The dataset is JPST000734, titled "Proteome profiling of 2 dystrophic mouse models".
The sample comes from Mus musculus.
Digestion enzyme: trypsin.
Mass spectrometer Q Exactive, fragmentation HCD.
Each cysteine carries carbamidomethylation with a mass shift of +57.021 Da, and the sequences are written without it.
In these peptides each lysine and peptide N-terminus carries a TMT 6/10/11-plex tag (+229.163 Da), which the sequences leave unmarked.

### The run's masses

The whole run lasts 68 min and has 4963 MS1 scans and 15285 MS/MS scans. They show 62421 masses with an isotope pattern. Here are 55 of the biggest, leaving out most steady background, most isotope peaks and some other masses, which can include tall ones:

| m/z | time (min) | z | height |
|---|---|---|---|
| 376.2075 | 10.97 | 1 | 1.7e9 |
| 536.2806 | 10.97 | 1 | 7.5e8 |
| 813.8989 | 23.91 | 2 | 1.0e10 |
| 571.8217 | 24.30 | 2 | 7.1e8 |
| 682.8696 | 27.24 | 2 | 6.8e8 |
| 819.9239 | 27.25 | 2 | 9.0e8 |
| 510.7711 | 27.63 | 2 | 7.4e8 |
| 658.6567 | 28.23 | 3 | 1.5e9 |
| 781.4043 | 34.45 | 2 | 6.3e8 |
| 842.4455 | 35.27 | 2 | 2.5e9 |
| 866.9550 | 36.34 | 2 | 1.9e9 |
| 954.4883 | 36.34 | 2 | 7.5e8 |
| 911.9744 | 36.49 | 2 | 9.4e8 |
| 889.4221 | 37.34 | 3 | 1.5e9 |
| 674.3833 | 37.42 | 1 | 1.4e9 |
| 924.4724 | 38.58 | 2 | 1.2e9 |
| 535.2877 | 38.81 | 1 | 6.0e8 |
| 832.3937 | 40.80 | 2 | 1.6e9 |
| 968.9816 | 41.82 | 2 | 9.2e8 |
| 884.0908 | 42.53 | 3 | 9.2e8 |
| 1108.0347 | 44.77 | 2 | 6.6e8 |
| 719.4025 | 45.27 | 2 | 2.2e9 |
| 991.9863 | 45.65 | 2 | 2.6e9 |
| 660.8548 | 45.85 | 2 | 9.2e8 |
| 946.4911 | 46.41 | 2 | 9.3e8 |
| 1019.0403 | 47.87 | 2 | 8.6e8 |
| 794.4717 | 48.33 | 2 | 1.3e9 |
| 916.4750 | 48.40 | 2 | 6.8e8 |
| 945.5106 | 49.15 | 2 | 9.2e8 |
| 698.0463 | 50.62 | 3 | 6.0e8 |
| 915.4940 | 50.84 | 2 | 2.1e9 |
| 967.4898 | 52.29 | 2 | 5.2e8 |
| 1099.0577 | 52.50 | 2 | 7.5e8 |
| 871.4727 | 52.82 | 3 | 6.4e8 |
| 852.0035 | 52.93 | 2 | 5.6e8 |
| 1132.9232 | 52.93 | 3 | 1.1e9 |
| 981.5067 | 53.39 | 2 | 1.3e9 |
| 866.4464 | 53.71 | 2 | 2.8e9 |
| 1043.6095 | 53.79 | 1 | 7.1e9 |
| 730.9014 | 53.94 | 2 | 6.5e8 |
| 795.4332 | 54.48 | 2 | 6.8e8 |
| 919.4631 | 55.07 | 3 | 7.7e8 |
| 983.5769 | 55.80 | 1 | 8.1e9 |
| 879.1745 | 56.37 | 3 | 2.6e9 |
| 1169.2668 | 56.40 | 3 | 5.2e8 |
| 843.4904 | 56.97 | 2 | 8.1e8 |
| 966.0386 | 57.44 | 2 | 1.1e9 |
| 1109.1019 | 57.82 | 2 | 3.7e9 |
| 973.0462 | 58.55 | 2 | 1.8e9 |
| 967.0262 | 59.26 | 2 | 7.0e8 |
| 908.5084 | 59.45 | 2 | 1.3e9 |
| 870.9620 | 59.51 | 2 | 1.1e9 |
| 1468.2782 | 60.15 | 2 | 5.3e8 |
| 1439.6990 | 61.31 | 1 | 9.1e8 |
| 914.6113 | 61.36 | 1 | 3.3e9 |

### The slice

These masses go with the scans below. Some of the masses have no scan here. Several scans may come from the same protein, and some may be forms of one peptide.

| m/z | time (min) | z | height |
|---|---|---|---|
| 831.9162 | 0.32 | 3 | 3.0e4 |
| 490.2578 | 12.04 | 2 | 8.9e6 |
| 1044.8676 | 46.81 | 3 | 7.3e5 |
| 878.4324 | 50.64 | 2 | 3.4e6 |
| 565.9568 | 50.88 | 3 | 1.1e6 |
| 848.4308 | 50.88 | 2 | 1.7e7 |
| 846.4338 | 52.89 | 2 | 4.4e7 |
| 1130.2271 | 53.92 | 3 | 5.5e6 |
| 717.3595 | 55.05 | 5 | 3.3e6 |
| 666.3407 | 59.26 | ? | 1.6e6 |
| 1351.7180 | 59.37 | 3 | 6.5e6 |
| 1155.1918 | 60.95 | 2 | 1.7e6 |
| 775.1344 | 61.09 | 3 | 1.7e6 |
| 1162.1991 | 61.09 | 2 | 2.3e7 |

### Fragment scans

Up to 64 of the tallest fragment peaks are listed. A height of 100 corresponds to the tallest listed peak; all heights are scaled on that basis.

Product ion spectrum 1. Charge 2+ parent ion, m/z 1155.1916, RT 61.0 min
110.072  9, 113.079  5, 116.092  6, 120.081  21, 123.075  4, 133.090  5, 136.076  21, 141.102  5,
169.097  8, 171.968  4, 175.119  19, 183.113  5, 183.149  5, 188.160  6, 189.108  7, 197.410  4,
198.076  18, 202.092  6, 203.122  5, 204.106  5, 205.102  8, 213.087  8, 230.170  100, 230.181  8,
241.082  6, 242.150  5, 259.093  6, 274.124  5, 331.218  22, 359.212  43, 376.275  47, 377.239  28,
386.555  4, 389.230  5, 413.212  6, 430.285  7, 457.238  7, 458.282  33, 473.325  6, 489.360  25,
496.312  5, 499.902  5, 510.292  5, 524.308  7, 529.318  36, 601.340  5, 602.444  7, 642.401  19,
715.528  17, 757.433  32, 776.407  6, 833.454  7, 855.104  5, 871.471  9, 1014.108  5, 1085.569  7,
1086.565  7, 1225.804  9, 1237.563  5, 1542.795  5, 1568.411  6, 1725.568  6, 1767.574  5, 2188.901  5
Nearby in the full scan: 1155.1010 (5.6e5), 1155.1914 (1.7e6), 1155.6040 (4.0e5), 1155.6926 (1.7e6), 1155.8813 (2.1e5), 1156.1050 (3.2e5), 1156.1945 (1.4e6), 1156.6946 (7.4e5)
Fragment ions: 376.275: y1 +K, 489.360: y2 +I, 602.444: y3 +I, 715.528: y4 +L, 359.212: b1 +E, 458.282: b2 +V, 529.318: b3 +A, 642.401: b4 +L, 757.433: b5 +D, 871.471: b6 +N, 1085.569: b8 +VD, 331.218: a1, 430.285: a2, 510.292: int PAILD, 230.170: cleaved tag, 1086.565: b8 isotope
Top hit: EVALDNVDPAILDLIIK, firm, 99%

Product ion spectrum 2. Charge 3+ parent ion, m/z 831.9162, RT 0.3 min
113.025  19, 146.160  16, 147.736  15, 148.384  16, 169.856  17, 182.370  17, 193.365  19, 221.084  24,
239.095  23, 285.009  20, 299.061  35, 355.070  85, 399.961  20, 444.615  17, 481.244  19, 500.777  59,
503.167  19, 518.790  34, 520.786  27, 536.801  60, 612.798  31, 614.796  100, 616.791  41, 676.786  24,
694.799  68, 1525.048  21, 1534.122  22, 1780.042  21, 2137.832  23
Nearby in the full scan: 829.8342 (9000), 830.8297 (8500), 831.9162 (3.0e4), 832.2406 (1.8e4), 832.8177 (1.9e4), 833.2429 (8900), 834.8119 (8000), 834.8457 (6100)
Fragment ions: no assignments
Top hit: unidentified

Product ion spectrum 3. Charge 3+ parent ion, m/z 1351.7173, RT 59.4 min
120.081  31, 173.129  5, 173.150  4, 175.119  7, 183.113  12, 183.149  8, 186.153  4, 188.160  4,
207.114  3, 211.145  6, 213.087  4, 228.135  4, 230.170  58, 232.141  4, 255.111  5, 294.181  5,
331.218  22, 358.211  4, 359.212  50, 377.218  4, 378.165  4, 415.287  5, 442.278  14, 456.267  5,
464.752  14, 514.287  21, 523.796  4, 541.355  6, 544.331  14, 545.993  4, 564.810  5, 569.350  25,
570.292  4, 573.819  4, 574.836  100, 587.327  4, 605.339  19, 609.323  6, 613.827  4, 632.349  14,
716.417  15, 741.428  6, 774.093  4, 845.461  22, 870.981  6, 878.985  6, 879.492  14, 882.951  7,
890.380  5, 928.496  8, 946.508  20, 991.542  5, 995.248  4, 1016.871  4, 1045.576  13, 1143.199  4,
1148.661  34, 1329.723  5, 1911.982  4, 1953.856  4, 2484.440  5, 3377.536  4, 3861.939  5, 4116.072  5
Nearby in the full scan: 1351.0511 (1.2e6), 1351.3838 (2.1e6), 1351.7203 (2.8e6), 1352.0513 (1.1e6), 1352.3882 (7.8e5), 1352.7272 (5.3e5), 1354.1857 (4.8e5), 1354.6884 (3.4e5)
Fragment ions: 175.119: y1 +R, 232.141: y2 +G, 442.278: y4 +PL, 605.339: y5 +Y, 1148.661: y8 +GKE, 574.836: y8 2+, 632.349: y9 2+ +N(deam), 878.985: y14 2+, 359.212: b1 +E, 456.267: b2 +P, 569.350: b3 +L, 716.417: b4 +F, 845.461: b5 +E, 946.508: b6 +T, 1045.576: b7 +V, 928.496: b6-H2O, 331.218: a1, 541.355: a3, 183.149: int PL-CO, 211.145: int PL, 228.135: int NL, 294.181: int PPV, 358.211: int PLF, 378.165: int FET, 415.287: int GK, 544.331: int GKE, 609.323: int PPVTVN(deam), 120.081: imm F, 230.170: cleaved tag, 879.492: y14 2+ isotope
Top hit: EPLFETVTSLDSFGNLEVSPPVTVN(deam)GKEYPLGR selected as M+2, good, 90%

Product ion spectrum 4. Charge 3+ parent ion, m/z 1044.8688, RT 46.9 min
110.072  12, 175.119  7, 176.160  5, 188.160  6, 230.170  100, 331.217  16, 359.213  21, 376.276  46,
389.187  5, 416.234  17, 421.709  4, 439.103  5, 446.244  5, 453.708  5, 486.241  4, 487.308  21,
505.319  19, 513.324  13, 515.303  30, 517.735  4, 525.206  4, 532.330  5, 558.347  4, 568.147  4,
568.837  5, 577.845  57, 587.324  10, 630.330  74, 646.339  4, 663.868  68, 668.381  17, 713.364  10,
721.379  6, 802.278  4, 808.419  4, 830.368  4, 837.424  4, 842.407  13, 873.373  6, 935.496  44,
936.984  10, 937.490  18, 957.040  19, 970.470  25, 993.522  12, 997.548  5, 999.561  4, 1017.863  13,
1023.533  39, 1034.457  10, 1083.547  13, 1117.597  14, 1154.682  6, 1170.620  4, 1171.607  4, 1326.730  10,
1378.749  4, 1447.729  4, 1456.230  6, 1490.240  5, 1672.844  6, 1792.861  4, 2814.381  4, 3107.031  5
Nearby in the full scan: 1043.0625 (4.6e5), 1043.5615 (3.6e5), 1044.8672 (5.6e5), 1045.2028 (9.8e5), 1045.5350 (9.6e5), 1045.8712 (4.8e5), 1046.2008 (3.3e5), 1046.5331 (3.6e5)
Fragment ions: 376.276: y1 +K, 505.319: y2 +E, 668.381: y3 +Y, 513.324: y4 2+ +K, 1154.682: y5 +E, 577.845: y5 2+, 1326.730: y7 +GD, 663.868: y7 2+, 721.379: y8 2+ +D, 808.419: y10 2+ +SS, 1672.844: y11 +G, 936.984: y13 2+ +SL, 993.522: y14 2+ +L, 359.213: b1 +E, 416.234: b2 +G, 515.303: b3 +V, 630.330: b4 +D, 568.837: y5-H2O 2+, 713.364: b5-CH4SO, 842.407: b6-CH4SO, 970.470: b7-CH4SO, 1083.547: b8-CH4SO, 331.217: a1, 487.308: a3, 1023.533: precursor-CH4SO 3+, 230.170: cleaved tag, 937.490: y13 2+ isotope
Top hit: EGVDM(ox)EQLLSLGSSDGDEKYEK, firm, 99%

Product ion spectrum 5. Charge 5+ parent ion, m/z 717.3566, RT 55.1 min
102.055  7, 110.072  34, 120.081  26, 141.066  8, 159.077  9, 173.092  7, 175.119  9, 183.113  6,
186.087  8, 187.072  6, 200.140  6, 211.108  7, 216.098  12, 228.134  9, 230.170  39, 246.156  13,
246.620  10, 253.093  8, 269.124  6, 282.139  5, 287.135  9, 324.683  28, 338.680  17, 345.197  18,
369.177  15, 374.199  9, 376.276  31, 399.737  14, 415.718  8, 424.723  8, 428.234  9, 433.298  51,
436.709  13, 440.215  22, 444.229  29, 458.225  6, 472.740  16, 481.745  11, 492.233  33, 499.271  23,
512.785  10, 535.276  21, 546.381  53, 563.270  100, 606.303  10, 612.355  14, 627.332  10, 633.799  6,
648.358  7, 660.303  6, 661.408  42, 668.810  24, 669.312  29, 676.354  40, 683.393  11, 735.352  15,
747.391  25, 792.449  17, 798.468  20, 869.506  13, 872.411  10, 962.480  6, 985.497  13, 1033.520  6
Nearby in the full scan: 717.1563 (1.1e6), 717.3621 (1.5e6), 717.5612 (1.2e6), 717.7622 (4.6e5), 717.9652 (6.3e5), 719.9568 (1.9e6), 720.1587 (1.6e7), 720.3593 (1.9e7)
Fragment ions: no assignments
Top hit: no peptide assigned

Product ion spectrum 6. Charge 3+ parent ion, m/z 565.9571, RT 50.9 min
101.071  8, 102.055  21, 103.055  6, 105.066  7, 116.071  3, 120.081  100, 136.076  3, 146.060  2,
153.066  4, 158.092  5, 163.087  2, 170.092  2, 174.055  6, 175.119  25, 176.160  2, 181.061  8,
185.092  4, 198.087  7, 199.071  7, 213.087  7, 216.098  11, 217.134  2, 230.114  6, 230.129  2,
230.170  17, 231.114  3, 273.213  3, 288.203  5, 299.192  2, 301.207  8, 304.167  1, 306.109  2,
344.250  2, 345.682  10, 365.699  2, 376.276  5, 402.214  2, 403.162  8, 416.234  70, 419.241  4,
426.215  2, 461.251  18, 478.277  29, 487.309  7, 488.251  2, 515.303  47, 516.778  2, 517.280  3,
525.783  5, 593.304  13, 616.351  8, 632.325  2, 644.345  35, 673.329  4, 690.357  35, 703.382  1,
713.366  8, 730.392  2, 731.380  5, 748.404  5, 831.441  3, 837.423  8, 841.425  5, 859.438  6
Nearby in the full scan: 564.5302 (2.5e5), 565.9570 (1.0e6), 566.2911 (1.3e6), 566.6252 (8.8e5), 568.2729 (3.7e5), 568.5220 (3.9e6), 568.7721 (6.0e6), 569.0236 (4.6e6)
Fragment ions: 175.119: y1 +R, 288.203: y2 +I, 478.277: y3 +W(kyn), 593.304: y4 +D, 690.357: y5 +P, 345.682: y5 2+, 837.423: y6 +F, 301.207: b1 +A, 416.234: b2 +D, 515.303: b3 +V, 644.345: b4 +E, 731.380: b5 +S, 859.438: b6 +Q, 158.092: y1-NH3, 461.251: y3-NH3, 673.329: y5-NH3, 713.366: b5-H2O, 841.425: b6-H2O, 273.213: a1, 487.309: a3, 616.351: a4, 703.382: a5, 831.441: a6, 185.092: int PD-CO, 198.087: int SQ-H2O, 213.087: int PD, 216.098: int SQ, 304.167: int W(kyn)I, 306.109: int DW(kyn), 403.162: int PDW(kyn), 101.071: imm Q, 102.055: imm E, 120.081: imm F, 230.170: cleaved tag
Top hit: ADVESQFPDW(kyn)IR, good, 90%

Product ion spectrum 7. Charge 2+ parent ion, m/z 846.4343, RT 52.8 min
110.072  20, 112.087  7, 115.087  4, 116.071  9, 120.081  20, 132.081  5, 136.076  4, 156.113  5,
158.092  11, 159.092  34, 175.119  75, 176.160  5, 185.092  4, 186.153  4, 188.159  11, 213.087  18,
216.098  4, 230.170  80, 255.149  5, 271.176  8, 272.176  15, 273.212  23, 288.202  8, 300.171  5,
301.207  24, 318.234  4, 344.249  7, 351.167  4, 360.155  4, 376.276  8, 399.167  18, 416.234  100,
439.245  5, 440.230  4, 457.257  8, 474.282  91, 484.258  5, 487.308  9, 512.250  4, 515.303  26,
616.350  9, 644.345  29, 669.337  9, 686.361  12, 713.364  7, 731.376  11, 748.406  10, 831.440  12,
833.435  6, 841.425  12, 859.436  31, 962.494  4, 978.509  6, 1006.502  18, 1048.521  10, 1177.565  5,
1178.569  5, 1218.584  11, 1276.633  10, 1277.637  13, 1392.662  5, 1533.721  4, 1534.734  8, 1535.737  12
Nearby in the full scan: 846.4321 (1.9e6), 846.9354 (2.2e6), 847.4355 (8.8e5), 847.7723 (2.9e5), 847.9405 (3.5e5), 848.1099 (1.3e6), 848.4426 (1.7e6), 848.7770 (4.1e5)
Relative to scan 6, the neutral mass is about 4.00 Da lighter. Shared peaks include scan 6's b1, b2, b3, b4, b5, b6, y1 and y2. Shifted by that mass: scan 6's y3 to 474.282, y5 to 686.361, y6 to 833.435.
Fragment ions: 175.119: y1 +R, 288.202: y2 +I, 474.282: y3 +W, 686.361: y5 +PD, 833.435: y6 +F, 1048.521: y8 +SQ, 1177.565: y9 +E, 1276.633: y10 +V, 301.207: b1 +A, 416.234: b2 +D, 515.303: b3 +V, 644.345: b4 +E, 731.376: b5 +S, 859.436: b6 +Q, 1006.502: b7 +F, 1218.584: b9 +PD, 158.092: y1-NH3, 271.176: y2-NH3, 457.257: y3-NH3, 669.337: y5-NH3, 713.364: b5-H2O, 841.425: b6-H2O, 273.212: a1, 487.308: a3, 616.350: a4, 831.440: a6, 978.509: a7, 185.092: int PD-CO, 213.087: int PD, 216.098: int SQ, 272.176: int WI-CO, 300.171: int WI, 360.155: int FPD, 399.167: int PDW, 512.250: int PDWI, 112.087: imm R-NH3, 120.081: imm F, 159.092: imm W, 230.170: cleaved tag, 1178.569: y9 isotope, 1277.637: y10 isotope
Top hit: ADVESQFPDWIR, firm, 99%

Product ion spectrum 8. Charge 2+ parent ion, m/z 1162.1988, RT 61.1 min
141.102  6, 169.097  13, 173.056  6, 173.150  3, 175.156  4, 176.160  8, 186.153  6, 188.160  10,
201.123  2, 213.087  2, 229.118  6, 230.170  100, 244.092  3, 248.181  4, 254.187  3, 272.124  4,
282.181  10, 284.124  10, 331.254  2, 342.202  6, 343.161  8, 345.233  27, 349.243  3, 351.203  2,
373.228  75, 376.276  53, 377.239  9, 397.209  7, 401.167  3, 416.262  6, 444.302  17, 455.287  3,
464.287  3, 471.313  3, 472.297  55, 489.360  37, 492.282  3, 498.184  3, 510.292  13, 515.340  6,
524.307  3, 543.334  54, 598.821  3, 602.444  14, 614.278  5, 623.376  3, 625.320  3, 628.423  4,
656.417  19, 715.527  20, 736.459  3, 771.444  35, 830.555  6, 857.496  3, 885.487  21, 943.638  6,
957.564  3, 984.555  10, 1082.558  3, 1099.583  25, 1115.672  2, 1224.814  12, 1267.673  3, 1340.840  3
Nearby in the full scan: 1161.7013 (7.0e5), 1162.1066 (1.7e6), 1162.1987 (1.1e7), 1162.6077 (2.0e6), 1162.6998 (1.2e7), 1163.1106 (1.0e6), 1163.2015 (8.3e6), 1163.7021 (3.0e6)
Compared with scan 1, this peptide measures about 14.01 Da heavier. Shared peaks include that scan's y1, y2, y3 and y4. Moved by the same mass: scan 1's b1 to 373.228, b2 to 472.297, b3 to 543.334, b4 to 656.417, b5 to 771.444.
Fragment ions: 376.276: y1 +K, 489.360: y2 +I, 602.444: y3 +I, 715.527: y4 +L, 830.555: y5 +D, 943.638: y6 +L, 1224.814: y9 +PAI, 373.228: b1 +E(me), 472.297: b2 +V, 543.334: b3 +A, 656.417: b4 +L, 771.444: b5 +D, 885.487: b6 +N, 984.555: b7 +V, 1099.583: b8 +D, 1267.673: b10 +PA, 1082.558: b8-NH3, 345.233: a1, 444.302: a2, 515.340: a3, 628.423: a4, 857.496: a6, 141.102: int PA-CO, 169.097: int PA, 201.123: int LD-CO, 213.087: int DP, 229.118: int LD, 282.181: int PAI, 284.124: int DPA, 342.202: int ILD, 343.161: int LDN, 397.209: int DPAI, 455.287: int ILDL, 510.292: int PAILD, 623.376: int PAILDL, 230.170: cleaved tag
Top hit: E(me)VALDNVDPAILDLIIK, good, 90%

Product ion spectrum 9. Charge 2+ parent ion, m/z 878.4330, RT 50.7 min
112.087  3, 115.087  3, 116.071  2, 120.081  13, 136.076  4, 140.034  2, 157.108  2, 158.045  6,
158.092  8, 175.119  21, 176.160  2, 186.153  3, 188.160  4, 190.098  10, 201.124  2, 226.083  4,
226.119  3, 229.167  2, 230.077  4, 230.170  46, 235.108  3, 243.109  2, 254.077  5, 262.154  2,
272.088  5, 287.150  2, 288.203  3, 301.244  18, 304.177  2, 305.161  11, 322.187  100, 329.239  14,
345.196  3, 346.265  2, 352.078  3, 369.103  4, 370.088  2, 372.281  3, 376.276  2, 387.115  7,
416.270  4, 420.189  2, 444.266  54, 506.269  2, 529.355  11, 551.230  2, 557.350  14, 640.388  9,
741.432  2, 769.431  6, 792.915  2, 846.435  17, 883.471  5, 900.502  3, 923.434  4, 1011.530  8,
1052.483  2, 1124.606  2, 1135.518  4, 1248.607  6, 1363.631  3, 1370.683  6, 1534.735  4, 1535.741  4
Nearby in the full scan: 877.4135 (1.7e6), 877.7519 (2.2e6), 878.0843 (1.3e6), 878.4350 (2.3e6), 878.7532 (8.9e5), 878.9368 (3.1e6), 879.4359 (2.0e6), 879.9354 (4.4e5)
Fragment ions: 175.119: y1 +R, 322.187: y2 +F, 923.434: y7, 1052.483: y8 +E, 329.239: b1 +V, 444.266: b2 +D, 557.350: b3 +I, 157.108: y1-H2O, 158.092: y1-NH3, 304.177: y2-H2O, 305.161: y2-NH3, 420.189: y3-NH3, 551.230: y4-NH3, 1135.518: y9-CH4SO, 1248.607: y10-CH4SO, 1363.631: y11-CH4SO, 640.388: b4-CH4SO, 769.431: b5-CH4SO, 883.471: b6-CH4SO, 1011.530: b7-CH4SO, 1370.683: b10-CH4SO, 301.244: a1, 416.270: a2, 529.355: a3, 846.435: precursor-CH4SO 2+, 243.109: int NQ, 112.087: imm R-NH3, 120.081: imm F, 230.170: cleaved tag
Top hit: VDIM(ox)ENQIMDFR, firm, 99%

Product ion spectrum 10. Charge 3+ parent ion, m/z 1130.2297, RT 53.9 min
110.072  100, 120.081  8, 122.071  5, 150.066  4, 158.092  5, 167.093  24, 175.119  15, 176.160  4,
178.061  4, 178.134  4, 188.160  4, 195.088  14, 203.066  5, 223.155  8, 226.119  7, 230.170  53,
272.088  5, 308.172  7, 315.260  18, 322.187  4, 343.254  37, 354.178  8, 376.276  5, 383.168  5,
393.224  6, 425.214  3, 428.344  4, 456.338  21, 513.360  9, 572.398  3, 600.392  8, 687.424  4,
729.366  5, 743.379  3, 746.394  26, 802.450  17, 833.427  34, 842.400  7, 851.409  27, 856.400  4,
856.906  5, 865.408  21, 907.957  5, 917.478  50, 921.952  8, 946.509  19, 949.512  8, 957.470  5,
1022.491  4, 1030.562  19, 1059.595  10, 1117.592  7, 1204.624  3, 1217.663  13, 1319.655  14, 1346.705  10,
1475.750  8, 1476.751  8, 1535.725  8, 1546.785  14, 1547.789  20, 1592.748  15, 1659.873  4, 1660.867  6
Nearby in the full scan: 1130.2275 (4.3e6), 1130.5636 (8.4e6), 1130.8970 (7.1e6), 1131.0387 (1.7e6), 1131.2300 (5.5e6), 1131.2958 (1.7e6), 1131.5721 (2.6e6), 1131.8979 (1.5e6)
Fragment ions: 175.119: y1 +R, 322.187: y2 +F, 393.224: y3 +A, 746.394: y6 +PQQ, 833.427: y7 +S, 946.509: y8 +L, 1059.595: y9 +L, 1217.663: y11 +SA, 1346.705: y12 +E, 1475.750: y13 +E, 1546.785: y14 +A, 1659.873: y15 +I, 343.254: b1 +L, 456.338: b2 +L, 513.360: b3 +G, 600.392: b4 +S, 687.424: b5 +S, 802.450: b6 +D, 917.478: b7 +D, 1030.562: b8 +L, 1117.592: b9 +S, 1204.624: b10 +S, 1319.655: b11 +D, 1535.725: b13 +SE, 1592.748: b14 +G, 865.408: b15 2+ +H, 921.952: b16 2+ +I, 957.470: b17 2+ +A, 158.092: y1-NH3, 729.366: y6-NH3, 856.400: b15-H2O 2+, 315.260: a1, 428.344: a2, 572.398: a4, 167.093: int GH-CO, 195.088: int GH, 203.066: int SD, 226.119: int PQ, 308.172: int GHI, 354.178: int PQQ, 425.214: int PQQA, 110.072: imm H, 120.081: imm F, 230.170: cleaved tag, 856.906: b15-H2O 2+ isotope, 1476.751: y13 isotope, 1547.789: y14 isotope, 1660.867: y15 isotope
Top hit: LLGSSDDLSSDSEGHIAEESALLSPQQAFR, firm, 99%

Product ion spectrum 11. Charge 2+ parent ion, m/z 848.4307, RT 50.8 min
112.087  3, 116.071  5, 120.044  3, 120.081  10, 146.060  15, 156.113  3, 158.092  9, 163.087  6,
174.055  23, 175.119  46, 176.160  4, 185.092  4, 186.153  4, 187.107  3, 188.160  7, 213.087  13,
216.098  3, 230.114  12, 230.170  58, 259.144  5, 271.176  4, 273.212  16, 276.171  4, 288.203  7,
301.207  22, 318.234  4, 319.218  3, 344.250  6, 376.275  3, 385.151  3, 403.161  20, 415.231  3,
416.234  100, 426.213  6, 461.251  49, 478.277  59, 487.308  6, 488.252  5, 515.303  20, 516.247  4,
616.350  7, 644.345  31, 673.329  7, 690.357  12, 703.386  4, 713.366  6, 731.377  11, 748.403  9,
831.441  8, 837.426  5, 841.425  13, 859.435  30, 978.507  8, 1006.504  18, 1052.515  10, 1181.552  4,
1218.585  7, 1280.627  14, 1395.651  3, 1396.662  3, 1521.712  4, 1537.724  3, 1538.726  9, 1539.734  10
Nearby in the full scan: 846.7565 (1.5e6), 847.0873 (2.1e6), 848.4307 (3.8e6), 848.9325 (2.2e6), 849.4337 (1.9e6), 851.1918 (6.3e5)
Same neutral mass as scan 6, in a different charge state and at about the same time. The peaks in common include that scan's b4, b5, b6, y1, y2, y3, y5 and y6.
Fragment ions: 175.119: y1 +R, 288.203: y2 +I, 478.277: y3 +W(kyn), 690.357: y5 +PD, 837.426: y6 +F, 1052.515: y8 +SQ, 1181.552: y9 +E, 1280.627: y10 +V, 1395.651: y11 +D, 301.207: b1 +A, 416.234: b2 +D, 515.303: b3 +V, 644.345: b4 +E, 731.377: b5 +S, 859.435: b6 +Q, 1006.504: b7 +F, 1218.585: b9 +PD, 158.092: y1-NH3, 271.176: y2-NH3, 461.251: y3-NH3, 673.329: y5-NH3, 713.366: b5-H2O, 841.425: b6-H2O, 273.212: a1, 487.308: a3, 616.350: a4, 703.386: a5, 831.441: a6, 978.507: a7, 185.092: int PD-CO, 213.087: int PD, 216.098: int SQ, 403.161: int PDW(kyn), 516.247: int PDW(kyn)I, 112.087: imm R-NH3, 120.081: imm F, 230.170: cleaved tag, 1396.662: y11 isotope
Top hit: ADVESQFPDW(kyn)IR, good, 90%

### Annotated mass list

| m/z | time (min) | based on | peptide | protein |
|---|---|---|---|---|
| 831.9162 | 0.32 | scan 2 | unknown | - |
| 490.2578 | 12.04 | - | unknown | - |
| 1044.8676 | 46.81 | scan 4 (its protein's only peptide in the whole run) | EGVDM(ox)EQLLSLGSSDGDEKYEK | Pdcd2l (rests on one peptide) |
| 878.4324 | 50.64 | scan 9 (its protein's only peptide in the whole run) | VDIM(ox)ENQIMDFR | Gstm5 (rests on one peptide) |
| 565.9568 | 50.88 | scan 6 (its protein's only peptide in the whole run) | ADVESQFPDW(kyn)IR | Sun2 (rests on one peptide) |
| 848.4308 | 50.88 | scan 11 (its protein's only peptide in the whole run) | ADVESQFPDW(kyn)IR | Sun2 (rests on one peptide) |
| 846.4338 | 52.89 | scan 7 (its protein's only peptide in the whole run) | ADVESQFPDWIR | Sun2 (rests on one peptide) |
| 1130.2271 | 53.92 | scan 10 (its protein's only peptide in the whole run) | LLGSSDDLSSDSEGHIAEESALLSPQQAFR | Tbc1d1 (rests on one peptide) |
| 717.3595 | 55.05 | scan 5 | unknown | - |
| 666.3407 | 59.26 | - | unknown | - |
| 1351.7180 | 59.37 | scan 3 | EPLFETVTSLDSFGNLEVSPPVTVN(deam)GKEYPLGR selected as M+2 | Padi2 |
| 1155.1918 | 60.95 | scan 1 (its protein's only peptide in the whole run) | EVALDNVDPAILDLIIK | Klhl41 (rests on one peptide) |
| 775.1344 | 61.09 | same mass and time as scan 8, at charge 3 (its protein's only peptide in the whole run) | E(me)VALDNVDPAILDLIIK | Klhl41 (rests on one peptide) |
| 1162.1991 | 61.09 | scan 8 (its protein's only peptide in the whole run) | E(me)VALDNVDPAILDLIIK | Klhl41 (rests on one peptide) |